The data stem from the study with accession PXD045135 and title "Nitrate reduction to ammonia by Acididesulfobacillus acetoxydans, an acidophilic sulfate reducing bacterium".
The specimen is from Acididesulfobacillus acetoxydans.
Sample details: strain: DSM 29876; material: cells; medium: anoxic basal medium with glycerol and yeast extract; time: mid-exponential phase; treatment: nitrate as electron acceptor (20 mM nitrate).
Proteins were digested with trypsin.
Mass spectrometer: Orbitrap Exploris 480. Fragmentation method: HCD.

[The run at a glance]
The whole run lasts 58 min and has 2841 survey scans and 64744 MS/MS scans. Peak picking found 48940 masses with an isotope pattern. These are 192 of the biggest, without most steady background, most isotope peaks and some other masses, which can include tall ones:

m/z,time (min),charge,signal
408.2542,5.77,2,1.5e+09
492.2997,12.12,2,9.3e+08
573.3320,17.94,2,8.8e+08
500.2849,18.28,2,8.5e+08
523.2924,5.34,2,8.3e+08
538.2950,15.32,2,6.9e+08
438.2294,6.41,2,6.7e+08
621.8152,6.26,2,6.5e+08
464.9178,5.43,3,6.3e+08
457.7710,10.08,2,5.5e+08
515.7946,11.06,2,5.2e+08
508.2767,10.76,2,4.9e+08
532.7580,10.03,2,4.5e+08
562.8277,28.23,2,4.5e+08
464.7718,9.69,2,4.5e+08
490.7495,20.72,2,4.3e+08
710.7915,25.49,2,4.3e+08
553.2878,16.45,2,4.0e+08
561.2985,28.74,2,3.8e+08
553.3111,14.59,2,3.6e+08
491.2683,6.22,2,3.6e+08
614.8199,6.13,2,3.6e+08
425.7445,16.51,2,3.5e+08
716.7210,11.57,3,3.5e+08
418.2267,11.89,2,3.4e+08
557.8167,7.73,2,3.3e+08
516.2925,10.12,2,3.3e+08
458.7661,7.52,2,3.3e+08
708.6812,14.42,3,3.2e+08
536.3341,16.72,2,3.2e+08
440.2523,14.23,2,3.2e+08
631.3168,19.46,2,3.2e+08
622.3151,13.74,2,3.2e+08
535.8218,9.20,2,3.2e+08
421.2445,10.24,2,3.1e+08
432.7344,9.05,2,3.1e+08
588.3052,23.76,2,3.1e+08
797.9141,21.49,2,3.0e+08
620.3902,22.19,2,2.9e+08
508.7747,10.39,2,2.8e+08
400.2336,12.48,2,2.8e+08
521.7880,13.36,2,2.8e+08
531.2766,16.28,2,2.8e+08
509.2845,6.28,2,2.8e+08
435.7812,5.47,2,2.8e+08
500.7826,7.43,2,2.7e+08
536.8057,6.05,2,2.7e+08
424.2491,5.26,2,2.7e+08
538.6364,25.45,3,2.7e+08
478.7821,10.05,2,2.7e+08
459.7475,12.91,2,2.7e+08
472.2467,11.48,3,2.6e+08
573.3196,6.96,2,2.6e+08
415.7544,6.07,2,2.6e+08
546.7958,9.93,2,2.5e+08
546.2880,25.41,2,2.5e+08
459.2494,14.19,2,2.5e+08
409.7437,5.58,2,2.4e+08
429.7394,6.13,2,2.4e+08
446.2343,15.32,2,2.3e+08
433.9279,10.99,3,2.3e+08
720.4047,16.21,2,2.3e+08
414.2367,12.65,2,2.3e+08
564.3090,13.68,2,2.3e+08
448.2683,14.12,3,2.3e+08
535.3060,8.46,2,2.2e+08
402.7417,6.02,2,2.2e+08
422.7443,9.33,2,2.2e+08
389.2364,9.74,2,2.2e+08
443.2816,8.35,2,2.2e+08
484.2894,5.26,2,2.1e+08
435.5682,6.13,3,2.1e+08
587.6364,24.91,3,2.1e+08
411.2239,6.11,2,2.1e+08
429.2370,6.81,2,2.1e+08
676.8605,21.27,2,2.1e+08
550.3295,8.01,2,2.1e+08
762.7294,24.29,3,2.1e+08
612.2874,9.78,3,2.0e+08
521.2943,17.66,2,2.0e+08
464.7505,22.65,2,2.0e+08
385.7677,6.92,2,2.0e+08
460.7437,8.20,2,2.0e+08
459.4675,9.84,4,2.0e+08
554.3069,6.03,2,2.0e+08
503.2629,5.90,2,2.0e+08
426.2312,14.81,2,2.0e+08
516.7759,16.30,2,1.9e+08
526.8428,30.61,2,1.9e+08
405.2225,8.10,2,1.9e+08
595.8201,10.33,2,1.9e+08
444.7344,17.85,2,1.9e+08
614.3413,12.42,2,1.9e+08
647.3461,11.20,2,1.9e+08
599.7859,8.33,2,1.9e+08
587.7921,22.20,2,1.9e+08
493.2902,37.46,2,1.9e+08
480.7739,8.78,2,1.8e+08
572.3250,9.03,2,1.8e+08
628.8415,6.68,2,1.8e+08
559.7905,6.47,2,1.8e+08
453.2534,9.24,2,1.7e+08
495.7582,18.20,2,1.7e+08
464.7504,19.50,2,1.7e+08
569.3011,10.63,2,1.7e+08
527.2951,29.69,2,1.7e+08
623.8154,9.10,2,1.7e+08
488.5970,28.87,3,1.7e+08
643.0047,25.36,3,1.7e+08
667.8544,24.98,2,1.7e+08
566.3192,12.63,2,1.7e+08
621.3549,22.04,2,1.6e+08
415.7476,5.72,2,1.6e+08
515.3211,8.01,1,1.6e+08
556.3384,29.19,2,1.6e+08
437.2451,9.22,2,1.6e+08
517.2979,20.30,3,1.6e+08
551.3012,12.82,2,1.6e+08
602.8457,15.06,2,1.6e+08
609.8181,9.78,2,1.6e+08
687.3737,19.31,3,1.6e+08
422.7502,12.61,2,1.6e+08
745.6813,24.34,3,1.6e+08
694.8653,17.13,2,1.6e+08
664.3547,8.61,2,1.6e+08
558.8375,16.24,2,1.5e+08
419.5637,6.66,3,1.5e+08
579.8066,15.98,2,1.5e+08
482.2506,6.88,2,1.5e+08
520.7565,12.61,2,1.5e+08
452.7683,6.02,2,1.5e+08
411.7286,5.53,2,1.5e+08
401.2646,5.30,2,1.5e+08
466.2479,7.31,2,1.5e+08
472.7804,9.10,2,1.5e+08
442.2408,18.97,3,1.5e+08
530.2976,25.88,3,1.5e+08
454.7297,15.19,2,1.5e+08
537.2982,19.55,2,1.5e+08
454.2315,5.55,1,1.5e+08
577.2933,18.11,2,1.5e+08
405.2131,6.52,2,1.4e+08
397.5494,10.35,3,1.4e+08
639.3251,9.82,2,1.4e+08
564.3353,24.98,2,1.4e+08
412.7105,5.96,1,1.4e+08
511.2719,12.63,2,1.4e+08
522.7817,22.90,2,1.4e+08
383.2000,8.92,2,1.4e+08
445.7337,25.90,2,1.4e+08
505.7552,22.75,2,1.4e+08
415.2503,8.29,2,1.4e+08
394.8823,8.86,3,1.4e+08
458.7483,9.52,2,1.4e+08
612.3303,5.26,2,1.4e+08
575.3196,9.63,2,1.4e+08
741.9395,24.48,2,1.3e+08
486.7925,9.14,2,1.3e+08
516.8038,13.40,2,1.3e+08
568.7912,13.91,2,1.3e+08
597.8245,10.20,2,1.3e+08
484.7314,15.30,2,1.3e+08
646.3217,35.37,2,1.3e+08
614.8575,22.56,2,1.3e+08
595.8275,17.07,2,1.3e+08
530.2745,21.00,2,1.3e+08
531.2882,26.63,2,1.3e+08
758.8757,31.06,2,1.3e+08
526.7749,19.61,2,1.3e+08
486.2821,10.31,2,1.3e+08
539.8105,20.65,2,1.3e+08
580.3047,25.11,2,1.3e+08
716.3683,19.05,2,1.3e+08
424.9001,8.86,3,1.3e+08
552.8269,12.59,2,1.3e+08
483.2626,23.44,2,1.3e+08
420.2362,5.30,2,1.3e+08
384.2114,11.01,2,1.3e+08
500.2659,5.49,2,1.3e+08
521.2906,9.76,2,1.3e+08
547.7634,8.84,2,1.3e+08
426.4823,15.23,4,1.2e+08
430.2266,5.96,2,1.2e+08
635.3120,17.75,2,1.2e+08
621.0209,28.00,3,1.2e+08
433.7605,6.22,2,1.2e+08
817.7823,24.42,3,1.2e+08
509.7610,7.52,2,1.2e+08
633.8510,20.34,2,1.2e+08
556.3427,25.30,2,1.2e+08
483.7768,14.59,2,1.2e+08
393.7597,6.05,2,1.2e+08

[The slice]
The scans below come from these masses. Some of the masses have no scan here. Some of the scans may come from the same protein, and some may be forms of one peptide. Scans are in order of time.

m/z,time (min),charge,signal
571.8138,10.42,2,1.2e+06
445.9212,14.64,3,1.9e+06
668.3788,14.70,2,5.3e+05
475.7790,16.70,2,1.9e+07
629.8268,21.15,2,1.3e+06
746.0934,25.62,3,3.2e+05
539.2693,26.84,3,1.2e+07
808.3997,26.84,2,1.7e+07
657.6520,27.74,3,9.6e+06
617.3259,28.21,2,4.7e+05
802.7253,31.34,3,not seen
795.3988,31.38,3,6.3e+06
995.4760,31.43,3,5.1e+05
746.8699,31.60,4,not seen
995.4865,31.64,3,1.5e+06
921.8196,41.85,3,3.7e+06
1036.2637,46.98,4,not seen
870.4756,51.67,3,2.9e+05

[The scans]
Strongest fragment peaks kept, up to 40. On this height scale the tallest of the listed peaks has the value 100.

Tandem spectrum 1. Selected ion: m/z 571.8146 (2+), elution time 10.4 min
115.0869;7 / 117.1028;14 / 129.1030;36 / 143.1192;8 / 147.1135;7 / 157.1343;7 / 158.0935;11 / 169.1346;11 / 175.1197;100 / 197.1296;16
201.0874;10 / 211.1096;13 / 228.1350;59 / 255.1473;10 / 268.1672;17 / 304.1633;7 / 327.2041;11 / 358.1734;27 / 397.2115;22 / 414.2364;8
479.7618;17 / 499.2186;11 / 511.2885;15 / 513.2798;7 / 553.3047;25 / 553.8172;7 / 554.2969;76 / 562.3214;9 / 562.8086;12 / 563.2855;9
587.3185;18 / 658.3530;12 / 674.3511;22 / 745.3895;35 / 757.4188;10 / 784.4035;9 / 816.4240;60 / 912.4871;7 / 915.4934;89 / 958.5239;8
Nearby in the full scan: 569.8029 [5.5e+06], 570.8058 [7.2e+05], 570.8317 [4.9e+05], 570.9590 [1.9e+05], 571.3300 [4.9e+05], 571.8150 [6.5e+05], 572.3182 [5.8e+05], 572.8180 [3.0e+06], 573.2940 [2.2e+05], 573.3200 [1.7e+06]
Proposed peptides:
- VQVAASPVSER | high
Marked peaks: 158.09 y(1)-NH3+, 169.13 internal-PV-CO, 175.12 y(1)+, 197.13 internal-PV, 211.11 b(2)-NH3+, 228.14 b(2)+, 304.16 y(2)+, 327.20 b(3)+, 513.28 y(10)-H2O++, 562.81 parent-H2O++, 587.32 y(5)+, 674.35 y(6)+, 745.39 y(7)+, 816.42 y(8)+, 915.49 y(9)+

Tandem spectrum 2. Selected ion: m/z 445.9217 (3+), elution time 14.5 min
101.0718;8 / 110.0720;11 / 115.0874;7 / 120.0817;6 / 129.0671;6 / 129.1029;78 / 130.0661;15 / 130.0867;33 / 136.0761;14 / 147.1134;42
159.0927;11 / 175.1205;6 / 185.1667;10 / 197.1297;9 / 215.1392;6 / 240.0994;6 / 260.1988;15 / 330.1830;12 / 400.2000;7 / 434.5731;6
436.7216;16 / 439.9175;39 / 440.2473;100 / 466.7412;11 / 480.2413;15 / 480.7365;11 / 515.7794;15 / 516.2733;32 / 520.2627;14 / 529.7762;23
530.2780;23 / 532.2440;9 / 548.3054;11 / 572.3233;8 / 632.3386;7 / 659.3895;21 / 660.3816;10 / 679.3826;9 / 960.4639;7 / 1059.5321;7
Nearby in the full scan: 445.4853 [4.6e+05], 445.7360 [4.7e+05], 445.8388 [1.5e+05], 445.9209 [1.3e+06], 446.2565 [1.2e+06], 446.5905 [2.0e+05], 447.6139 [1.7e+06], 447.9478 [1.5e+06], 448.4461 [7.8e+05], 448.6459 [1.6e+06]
Proposed peptides:
- QEKYKGGWVLK | fairly high
Marked peaks: 101.07 a(1)+, 129.10 y(1)-H2O+, 130.09 y(1)-NH3+, 136.08 imm(Y), 147.11 y(1)+, 159.09 imm(W), 240.10 b(2)-H2O+, 260.20 y(2)+, 330.18 b(5)-H2O++, 400.20 internal-GGWV, 439.92 parent-H2O+++, 440.25 parent-NH3+++, 480.24 b(8)-H2O++, 480.74 b(8)-NH3++, 529.78 b(9)-H2O++, 530.28 b(9)-H2O++ 13C, 532.24 b(4)-NH3+, 659.39 y(6)+, 960.46 b(8)-NH3+, 1059.53 b(9)-NH3+

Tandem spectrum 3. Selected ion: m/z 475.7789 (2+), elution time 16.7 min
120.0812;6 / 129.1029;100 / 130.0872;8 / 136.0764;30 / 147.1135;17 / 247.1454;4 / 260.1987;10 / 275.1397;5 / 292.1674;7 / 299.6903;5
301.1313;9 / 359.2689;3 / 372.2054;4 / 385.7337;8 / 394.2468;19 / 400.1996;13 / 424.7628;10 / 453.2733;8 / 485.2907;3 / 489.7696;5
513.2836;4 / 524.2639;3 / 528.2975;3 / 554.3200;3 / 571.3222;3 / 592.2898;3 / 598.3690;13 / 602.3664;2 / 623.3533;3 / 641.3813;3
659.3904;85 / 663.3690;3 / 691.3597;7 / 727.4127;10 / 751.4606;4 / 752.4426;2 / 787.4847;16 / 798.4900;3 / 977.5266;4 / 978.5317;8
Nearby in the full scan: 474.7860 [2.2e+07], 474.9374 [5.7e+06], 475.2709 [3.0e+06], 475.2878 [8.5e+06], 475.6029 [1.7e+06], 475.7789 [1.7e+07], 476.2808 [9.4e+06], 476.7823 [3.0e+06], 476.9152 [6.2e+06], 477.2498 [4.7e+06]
Relative to scan 2, the neutral mass is about 385.20 Da lighter. Recurring here: scan 2's y(1)+, y(2)+ and y(6)+.
Proposed peptides:
- YKGGWVLK | high
Marked peaks: 129.10 y(1)-H2O+, 130.09 y(1)-NH3+, 136.08 imm(Y), 147.11 y(1)+, 260.20 y(2)+, 275.14 b(2)-NH3+, 292.17 b(2)+, 301.13 internal-GGW, 359.27 y(3)+, 385.73 y(7)-NH3++, 394.25 y(7)++, 400.20 internal-GGWV, 592.29 b(5)+, 602.37 y(5)+, 659.39 y(6)+, 663.37 a(6)+, 691.36 b(6)+, 787.48 y(7)+

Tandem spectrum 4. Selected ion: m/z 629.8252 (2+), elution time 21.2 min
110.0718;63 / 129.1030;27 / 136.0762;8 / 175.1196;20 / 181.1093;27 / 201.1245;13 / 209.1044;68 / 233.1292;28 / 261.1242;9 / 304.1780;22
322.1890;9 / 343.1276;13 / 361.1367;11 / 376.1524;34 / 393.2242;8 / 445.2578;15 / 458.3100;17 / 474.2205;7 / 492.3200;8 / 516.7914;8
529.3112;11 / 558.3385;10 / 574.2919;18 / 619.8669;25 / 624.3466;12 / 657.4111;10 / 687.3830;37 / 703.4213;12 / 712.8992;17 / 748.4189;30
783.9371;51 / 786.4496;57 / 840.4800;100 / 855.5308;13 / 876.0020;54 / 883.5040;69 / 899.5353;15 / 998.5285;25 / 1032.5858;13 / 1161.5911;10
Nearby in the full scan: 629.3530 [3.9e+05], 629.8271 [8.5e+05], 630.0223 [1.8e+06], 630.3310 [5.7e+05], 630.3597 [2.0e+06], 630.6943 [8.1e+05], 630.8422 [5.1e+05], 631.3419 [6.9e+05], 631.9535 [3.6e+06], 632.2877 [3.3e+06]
Proposed peptides:
- PYDPEVLAQAR | high
Marked peaks: 136.08 imm(Y), 175.12 y(1)+, 233.13 a(2)+, 261.12 b(2)+, 376.15 b(3)+, 445.26 y(4)+, 558.34 y(5)+, 657.41 y(6)+, 786.45 y(7)+, 883.50 y(8)+, 998.53 y(9)+, 1161.59 y(10)+

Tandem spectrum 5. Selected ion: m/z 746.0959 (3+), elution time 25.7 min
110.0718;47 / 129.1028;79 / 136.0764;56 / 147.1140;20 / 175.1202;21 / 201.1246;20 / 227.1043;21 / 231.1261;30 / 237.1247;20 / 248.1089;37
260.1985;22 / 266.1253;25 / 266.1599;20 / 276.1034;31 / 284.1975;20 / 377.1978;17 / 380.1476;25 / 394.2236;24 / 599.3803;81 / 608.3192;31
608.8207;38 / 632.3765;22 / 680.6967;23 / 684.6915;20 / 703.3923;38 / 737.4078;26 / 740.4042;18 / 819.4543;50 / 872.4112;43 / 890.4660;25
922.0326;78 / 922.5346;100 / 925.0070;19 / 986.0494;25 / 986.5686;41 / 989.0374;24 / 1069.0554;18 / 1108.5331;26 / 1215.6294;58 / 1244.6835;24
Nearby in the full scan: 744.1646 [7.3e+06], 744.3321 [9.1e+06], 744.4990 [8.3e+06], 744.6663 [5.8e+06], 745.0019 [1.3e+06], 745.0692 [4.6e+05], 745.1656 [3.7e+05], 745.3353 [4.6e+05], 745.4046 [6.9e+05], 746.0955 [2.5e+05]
Proposed peptides:
- KHQPVARPHSLLTGDPLELK | fairly high
Marked peaks: 110.07 imm(H), 129.10 y(1)-H2O+, 147.11 y(1)+, 260.20 y(2)+, 266.16 b(2)+, 377.20 b(3)-NH3+, 394.22 b(3)+, 599.38 y(5)+, 703.39 y(19)+++, 819.45 b(15)++, 922.03 y(17)++, 922.53 y(17)++ 13C, 986.05 y(18)++, 989.04 b(18)++

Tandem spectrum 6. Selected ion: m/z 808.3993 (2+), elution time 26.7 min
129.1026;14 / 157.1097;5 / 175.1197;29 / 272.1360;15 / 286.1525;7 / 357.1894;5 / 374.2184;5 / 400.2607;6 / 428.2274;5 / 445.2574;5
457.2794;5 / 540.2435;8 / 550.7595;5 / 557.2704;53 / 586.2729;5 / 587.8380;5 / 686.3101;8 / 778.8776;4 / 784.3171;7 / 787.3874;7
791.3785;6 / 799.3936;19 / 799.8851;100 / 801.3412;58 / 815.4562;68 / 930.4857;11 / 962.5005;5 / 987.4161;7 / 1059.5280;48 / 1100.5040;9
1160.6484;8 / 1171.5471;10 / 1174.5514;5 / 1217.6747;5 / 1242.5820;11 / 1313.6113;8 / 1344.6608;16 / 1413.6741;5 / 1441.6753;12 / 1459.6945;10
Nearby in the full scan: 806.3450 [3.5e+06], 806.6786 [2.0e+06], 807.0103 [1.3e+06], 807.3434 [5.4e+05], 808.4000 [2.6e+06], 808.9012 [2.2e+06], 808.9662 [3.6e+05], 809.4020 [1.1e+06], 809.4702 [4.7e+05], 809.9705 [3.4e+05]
Proposed peptides:
- RDGLDEDWLAAAQR | high
Marked peaks: 157.11 y(1)-H2O+, 175.12 y(1)+, 272.14 b(2)+, 286.15 y(2)-NH3+, 357.19 y(3)-NH3+, 374.22 y(3)+, 428.23 y(4)-NH3+, 445.26 y(4)+, 540.24 b(5)-NH3+, 550.76 b(9)++, 557.27 b(5)+, 586.27 b(10)++, 686.31 b(6)+, 784.32 b(7)-NH3+, 799.39 parent-H2O++, 799.89 parent-NH3++, 801.34 b(7)+, 815.46 y(7)+, 930.49 y(8)+, 987.42 b(8)+, 1059.53 y(9)+, 1100.50 b(9)+, 1171.55 b(10)+, 1174.55 y(10)+, 1242.58 b(11)+, 1313.61 b(12)+, 1344.66 y(12)+, 1413.67 a(13)+, 1441.68 b(13)+, 1459.69 y(13)+
Probably co-isolated: RYFGVEPLVVGPGVK (2+, m/z 808.97): 400.26 y(4)+, 457.28 y(5)+, 1160.65 b(10)+, 1217.67 b(11)+

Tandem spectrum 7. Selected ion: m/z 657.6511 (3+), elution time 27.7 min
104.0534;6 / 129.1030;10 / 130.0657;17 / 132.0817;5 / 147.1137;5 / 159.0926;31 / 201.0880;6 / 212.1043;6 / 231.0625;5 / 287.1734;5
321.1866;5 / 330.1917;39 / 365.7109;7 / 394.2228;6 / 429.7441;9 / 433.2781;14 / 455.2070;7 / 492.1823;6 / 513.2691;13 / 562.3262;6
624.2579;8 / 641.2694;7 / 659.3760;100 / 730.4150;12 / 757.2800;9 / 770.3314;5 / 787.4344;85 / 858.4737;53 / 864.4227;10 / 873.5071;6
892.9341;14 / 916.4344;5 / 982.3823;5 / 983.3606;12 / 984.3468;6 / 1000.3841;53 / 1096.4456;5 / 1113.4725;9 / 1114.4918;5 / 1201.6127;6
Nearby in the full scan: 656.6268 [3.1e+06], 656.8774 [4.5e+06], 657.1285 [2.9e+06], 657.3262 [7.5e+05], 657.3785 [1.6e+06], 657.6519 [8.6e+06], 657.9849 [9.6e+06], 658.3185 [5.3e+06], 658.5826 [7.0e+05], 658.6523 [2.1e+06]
Proposed peptides:
- WGPNWEDDLAGAPETGKK | high
Marked peaks: 129.10 y(1)-H2O+, 147.11 y(1)+, 159.09 imm(W), 212.10 internal-PN, 231.06 internal-DD, 287.17 internal-TGK, 321.19 y(6)-H2O++, 330.19 y(6)++, 365.71 y(7)++, 394.22 y(8)++, 429.74 y(9)++, 433.28 y(4)+, 455.21 b(4)+, 513.27 internal-PETGK, 562.33 y(5)+, 624.26 b(5)-NH3+, 659.38 y(6)+, 730.42 y(7)+, 757.28 internal-PNWEDD, 770.33 b(6)+, 787.43 y(8)+, 858.47 y(9)+, 864.42 y(16)++, 892.93 y(17)++, 982.38 b(8)-H2O+, 983.36 b(8)-NH3+, 1000.38 b(8)+, 1096.45 b(9)-NH3+, 1113.47 b(9)+, 1201.61 y(12)+

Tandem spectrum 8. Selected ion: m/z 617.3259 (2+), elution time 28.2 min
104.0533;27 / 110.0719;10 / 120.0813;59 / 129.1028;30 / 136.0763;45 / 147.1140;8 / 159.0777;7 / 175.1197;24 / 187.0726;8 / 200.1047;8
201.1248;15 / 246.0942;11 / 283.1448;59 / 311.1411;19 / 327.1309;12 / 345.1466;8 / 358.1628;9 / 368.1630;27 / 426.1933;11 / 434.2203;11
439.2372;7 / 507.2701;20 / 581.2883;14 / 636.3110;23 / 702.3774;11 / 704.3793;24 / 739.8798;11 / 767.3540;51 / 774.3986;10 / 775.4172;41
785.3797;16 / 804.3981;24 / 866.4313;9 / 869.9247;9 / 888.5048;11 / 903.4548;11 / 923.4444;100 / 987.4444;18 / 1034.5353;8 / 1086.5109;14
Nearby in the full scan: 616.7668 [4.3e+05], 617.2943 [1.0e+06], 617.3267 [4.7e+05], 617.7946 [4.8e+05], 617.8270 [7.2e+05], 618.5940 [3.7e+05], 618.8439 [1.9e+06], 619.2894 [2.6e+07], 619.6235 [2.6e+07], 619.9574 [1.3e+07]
Proposed peptides:
- DAGTIAGMEVLR picked at isotope +1 | fairly high
Marked peaks: 104.05 imm(M), 159.08 a(2)+, 175.12 y(1)+, 187.07 b(2)+, 327.13 b(4)-H2O+, 345.15 b(4)+, 704.38 y(6)+, 775.42 y(7)+, 888.50 y(8)+
Probably co-isolated: FYGVMEGQFR (2+, m/z 617.29): 311.14 b(2)+, 368.16 b(3)+, 507.27 y(4)+, 636.31 y(5)+, 767.35 y(6)+, 923.44 y(8)+, 1086.51 y(9)+

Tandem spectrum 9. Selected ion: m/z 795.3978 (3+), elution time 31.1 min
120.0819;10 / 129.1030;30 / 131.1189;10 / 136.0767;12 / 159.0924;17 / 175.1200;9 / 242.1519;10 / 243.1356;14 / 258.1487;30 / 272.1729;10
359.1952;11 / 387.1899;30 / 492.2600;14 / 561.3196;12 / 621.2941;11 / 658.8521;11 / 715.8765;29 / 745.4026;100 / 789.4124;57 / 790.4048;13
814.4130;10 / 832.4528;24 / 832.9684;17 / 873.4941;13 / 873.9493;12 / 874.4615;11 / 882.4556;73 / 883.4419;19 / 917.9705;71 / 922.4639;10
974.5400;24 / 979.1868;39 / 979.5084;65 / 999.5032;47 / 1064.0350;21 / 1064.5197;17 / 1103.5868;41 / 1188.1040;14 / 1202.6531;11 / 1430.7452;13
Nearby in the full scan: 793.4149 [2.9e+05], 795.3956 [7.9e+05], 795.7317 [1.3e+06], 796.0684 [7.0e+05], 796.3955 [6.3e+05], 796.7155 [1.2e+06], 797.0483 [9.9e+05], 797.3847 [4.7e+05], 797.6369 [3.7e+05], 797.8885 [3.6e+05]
Proposed peptides:
- SGLEYAWFNNVETKPGVGYPR | high
Marked peaks: 120.08 imm(F), 136.08 imm(Y), 159.09 imm(W), 175.12 y(1)+, 243.14 internal-LE, 258.15 b(3)+, 272.17 y(2)+, 359.20 a(4)+, 387.19 b(4)+, 492.26 y(4)+, 621.29 b(6)+, 658.85 y(12)++, 715.88 y(13)++, 745.40 y(7)+, 789.41 y(14)++, 873.49 y(8)+, 882.46 y(15)++, 917.97 y(16)++, 974.54 y(9)+, 999.50 y(17)++, 1064.04 y(18)++, 1103.59 y(10)+, 1202.65 y(11)+, 1430.75 y(13)+

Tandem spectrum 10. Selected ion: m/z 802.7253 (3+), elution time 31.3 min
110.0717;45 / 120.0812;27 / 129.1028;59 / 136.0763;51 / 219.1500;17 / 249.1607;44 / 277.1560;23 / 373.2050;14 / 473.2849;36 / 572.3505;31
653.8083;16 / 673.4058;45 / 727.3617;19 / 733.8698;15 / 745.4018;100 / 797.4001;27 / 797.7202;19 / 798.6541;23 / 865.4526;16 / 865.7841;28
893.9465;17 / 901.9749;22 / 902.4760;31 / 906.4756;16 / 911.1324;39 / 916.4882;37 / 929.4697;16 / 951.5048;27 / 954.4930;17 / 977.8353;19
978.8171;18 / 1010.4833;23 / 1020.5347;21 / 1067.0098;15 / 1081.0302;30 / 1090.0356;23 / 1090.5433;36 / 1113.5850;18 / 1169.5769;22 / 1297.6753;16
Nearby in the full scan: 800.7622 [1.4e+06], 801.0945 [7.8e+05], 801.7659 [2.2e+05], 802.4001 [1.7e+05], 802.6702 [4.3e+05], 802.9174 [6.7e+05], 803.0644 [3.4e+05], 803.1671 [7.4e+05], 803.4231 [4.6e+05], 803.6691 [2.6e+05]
Proposed peptides: unidentified

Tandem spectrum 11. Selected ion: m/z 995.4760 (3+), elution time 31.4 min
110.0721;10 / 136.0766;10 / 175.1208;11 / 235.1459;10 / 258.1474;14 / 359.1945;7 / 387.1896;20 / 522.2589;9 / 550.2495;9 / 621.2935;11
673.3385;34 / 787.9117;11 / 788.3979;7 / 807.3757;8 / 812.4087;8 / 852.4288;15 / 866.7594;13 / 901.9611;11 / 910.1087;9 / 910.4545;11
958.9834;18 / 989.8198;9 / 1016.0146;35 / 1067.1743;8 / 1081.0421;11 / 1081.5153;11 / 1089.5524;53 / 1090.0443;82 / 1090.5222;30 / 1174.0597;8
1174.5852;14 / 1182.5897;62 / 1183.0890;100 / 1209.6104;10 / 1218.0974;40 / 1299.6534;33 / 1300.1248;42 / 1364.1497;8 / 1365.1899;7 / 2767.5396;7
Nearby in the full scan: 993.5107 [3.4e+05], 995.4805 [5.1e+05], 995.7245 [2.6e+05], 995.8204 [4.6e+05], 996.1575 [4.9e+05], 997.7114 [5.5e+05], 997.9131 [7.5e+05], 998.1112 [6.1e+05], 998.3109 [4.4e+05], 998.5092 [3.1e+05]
Against scan 9, the neutral mass is about 600.23 Da heavier. The peaks in common include that scan's b(3)+, b(4)+, b(6)+ and y(1)+. Moved by the same mass, divided by the ion's charge: scan 9's y(12)++ to 958.98 (y(16)++ here), y(13)++ to 1016.01 (y(17)++ here), y(14)++ to 1089.55 (y(18)++ here), y(15)++ to 1182.59 (y(19)++ here), y(16)++ to 1218.10 (y(20)++ here).
Proposed peptides:
- SGLEYAWFNNVETKPGVGYPREWER | fairly high
Marked peaks: 136.08 imm(Y), 175.12 y(1)+, 258.15 b(3)+, 359.19 a(4)+, 387.19 b(4)+, 522.26 a(5)+, 550.25 b(5)+, 621.29 b(6)+, 673.34 y(11)++, 787.91 y(13)++, 807.38 b(7)+, 852.43 y(14)++, 901.96 y(15)++, 958.98 y(16)++, 989.82 parent-NH3+++, 1016.01 y(17)++, 1081.04 y(18)-NH3++, 1089.55 y(18)++, 1174.06 y(19)-NH3++, 1174.59 y(9)-NH3+, 1182.59 y(19)++, 1183.09 y(19)++ 13C, 1209.61 y(20)-NH3++, 1218.10 y(20)++, 1299.65 y(21)++, 1364.15 y(22)++

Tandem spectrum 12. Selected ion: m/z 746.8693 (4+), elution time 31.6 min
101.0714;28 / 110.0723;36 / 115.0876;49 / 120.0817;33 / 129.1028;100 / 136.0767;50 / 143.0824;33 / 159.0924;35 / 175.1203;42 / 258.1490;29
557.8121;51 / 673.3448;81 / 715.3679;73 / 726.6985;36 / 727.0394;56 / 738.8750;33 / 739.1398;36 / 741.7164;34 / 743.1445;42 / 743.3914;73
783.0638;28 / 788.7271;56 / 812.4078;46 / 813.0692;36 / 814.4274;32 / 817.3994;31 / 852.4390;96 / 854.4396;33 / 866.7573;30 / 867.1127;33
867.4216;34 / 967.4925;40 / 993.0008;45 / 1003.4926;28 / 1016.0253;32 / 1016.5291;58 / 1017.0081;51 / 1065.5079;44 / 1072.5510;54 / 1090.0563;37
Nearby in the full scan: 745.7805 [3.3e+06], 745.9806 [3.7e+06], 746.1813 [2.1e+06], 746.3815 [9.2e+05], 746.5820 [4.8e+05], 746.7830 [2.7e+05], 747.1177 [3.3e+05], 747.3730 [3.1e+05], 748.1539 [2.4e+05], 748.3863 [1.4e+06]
Same neutral mass as scan 11, at another charge and at about the same time. The peaks in common include that scan's b(3)+, y(1)+, y(11)++, y(14)++ and y(17)++.
Proposed peptides:
- SGLEYAWFNNVETKPGVGYPREWER | fairly high
Marked peaks: 120.08 imm(F), 136.08 imm(Y), 159.09 imm(W), 175.12 y(1)+, 258.15 b(3)+, 673.34 y(11)++, 726.70 y(18)+++, 727.04 y(18)+++ 13C, 788.73 y(19)+++, 812.41 y(20)+++, 852.44 y(14)++, 854.44 y(6)-H2O+, 866.76 y(21)+++, 1016.03 y(17)++, 1016.53 y(17)++ 13C

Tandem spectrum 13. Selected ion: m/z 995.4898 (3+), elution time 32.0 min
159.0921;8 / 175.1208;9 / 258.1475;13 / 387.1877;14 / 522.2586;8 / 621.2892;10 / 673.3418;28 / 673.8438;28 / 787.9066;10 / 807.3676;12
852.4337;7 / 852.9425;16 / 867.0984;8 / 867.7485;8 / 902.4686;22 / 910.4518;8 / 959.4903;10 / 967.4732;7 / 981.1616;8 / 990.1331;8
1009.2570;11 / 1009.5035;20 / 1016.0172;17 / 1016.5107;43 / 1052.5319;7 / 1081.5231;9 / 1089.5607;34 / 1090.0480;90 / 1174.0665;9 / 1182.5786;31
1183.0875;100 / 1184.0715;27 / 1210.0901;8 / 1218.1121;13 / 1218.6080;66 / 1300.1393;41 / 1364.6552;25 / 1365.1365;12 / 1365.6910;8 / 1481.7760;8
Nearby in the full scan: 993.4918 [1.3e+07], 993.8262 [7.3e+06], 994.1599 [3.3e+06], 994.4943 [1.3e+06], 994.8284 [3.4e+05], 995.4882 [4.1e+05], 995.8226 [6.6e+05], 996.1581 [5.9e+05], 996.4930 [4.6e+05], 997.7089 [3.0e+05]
Same neutral mass as scan 12, in a different charge state and at about the same time. Shared peaks include scan 12's b(3)+, y(1)+, y(11)++, y(14)++ and y(17)++.
Proposed peptides:
- SGLEYAWFNNVETKPGVGYPREWER | fairly high
Marked peaks: 159.09 imm(W), 175.12 y(1)+, 258.15 b(3)+, 387.19 b(4)+, 621.29 b(6)+, 673.34 y(11)++, 673.84 y(11)++ 13C, 787.91 y(13)++, 807.37 b(7)+, 852.43 y(14)++, 1016.02 y(17)++, 1089.56 y(18)++, 1174.07 y(19)-NH3++, 1182.58 y(19)++, 1218.11 y(20)++

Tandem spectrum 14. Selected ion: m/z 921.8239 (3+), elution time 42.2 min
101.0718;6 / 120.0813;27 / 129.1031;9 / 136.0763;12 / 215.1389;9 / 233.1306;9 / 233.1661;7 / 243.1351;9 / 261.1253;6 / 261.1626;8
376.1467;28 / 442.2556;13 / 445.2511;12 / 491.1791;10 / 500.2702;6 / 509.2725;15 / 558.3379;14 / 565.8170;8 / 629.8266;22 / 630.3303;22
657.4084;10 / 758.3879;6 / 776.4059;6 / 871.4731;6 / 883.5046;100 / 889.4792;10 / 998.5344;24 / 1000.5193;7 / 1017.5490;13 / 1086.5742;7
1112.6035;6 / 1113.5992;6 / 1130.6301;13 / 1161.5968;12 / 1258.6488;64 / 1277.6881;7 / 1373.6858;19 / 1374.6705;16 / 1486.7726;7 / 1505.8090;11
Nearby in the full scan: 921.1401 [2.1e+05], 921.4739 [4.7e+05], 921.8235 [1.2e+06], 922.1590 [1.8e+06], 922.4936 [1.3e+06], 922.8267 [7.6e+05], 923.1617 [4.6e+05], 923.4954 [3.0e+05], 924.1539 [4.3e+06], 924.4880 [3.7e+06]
Relative to scan 4, the neutral mass is about 1504.81 Da heavier. Shared peaks include that scan's y(4)+, y(5)+, y(6)+, y(8)+, y(9)+ and y(10)+.
Proposed peptides:
- ELYKNQLQLFLDPYDPEVLAQAR | high
Marked peaks: 101.07 imm(Q), 120.08 imm(F), 136.08 imm(Y), 215.14 a(2)+, 233.13 internal-PY-CO, 233.17 internal-LF-CO, 243.14 b(2)+, 261.13 internal-PY, 261.16 internal-LF, 442.26 y(8)++, 445.25 y(4)+, 491.18 internal-DPYD, 500.27 b(8)-H2O++, 509.27 b(8)++, 558.34 y(5)+, 565.82 b(9)++, 629.83 y(11)++, 630.33 b(5)-H2O+, 657.41 y(6)+, 758.39 b(6)-H2O+, 776.41 b(6)+, 871.47 b(7)-H2O+, 883.50 y(8)+, 889.48 b(7)+, 998.53 y(9)+, 1000.52 b(8)-NH3+, 1017.55 b(8)+, 1112.60 b(9)-H2O+, 1113.60 b(9)-NH3+, 1130.63 b(9)+, 1161.60 y(10)+, 1258.65 y(11)+, 1277.69 b(10)+, 1373.69 y(12)+, 1486.77 y(13)+, 1505.81 b(12)+

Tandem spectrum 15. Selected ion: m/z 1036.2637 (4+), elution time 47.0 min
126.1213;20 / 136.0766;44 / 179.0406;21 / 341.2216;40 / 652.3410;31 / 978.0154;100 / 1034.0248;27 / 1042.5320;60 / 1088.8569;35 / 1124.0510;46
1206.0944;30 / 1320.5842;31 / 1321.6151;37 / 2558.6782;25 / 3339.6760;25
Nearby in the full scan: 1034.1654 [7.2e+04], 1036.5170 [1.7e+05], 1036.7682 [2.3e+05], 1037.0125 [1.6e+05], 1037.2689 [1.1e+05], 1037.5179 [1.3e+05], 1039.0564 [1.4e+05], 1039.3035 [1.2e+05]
Proposed peptides:
- LLNIFYNPDLADIDDYYEPWTYDYKALTQSPEKK | low
Marked peaks: 136.08 imm(Y), 341.22 b(3)+, 652.34 y(16)+++, 978.02 y(16)++, 1034.02 y(17)-NH3++, 1042.53 y(17)++, 1088.86 y(27)+++

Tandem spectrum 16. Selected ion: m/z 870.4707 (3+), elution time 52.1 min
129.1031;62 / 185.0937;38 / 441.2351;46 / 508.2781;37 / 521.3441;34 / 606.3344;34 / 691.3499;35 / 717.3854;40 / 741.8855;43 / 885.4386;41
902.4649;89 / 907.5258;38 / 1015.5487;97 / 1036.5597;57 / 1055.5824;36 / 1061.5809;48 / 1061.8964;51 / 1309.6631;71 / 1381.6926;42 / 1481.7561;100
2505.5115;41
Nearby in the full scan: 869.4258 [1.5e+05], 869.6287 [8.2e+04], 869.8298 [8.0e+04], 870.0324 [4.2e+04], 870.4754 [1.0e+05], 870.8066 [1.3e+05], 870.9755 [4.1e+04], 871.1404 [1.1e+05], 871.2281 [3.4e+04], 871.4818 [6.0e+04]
Proposed peptides:
- TPIEYLANLLTAGDTETVADVFKK | medium
- PTIEYLANLLTAGDTETVADVFKK | very low
These differ by one swap of neighbours.
Marked peaks under the best match: 129.10 y(1)-H2O+, 441.24 b(4)+, 521.34 y(4)+, 717.39 b(6)+, 885.44 b(8)-NH3+, 902.46 b(8)+, 907.53 y(8)+, 1015.55 b(9)+, 1036.56 y(9)+, 1309.66 y(12)+, 1481.76 y(14)+

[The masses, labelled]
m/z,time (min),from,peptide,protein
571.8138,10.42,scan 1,VQVAASPVSER,Nitrate reductase (A0A8S0VWC2)
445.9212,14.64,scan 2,QEKYKGGWVLK,Nitrate reductase (A0A8S0VWC2)
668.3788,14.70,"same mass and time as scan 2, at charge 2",QEKYKGGWVLK,Nitrate reductase (A0A8S0VWC2)
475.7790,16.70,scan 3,YKGGWVLK,Nitrate reductase (A0A8S0VWC2)
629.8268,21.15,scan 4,PYDPEVLAQAR,Nitrate reductase (A0A8S0VWC2)
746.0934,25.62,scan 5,KHQPVARPHSLLTGDPLELK,Nitrate reductase (A0A8S0VWC2)
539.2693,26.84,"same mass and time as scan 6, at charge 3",RDGLDEDWLAAAQR,Nitrate reductase (A0A8S0VWC2)
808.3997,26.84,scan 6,RDGLDEDWLAAAQR,Nitrate reductase (A0A8S0VWC2)
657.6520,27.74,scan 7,WGPNWEDDLAGAPETGKK,Nitrate reductase (A0A8S0VWC2)
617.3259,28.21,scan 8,DAGTIAGMEVLR picked at isotope +1,dnaK
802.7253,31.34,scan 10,not assigned,-
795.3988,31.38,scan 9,SGLEYAWFNNVETKPGVGYPR,Nitrate reductase (A0A8S0VWC2)
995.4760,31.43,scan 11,SGLEYAWFNNVETKPGVGYPREWER,Nitrate reductase (A0A8S0VWC2)
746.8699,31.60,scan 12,SGLEYAWFNNVETKPGVGYPREWER,Nitrate reductase (A0A8S0VWC2)
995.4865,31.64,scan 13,SGLEYAWFNNVETKPGVGYPREWER,Nitrate reductase (A0A8S0VWC2)
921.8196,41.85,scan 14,ELYKNQLQLFLDPYDPEVLAQAR,Nitrate reductase (A0A8S0VWC2)
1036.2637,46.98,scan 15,LLNIFYNPDLADIDDYYEPWTYDYKALTQSPEKK (uncertain),"Nitrate reductase (A0A8S0VWC2), if the peptide is right"
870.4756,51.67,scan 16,TPIEYLANLLTAGDTETVADVFKK (uncertain),"Nitrate reductase (A0A8S0VWC2), if the peptide is right"

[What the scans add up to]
- Scans 1, 2, 3, 4, 5, 6, 7, 9, 11, 12, 13 and 14: 10 peptides of Nitrate reductase (DEACI_1356, A0A8S0VWC2). These scans cover residues 34-69, 118-155 and 278-325 of its 481 residues. Scans 15 and 16 may belong here too.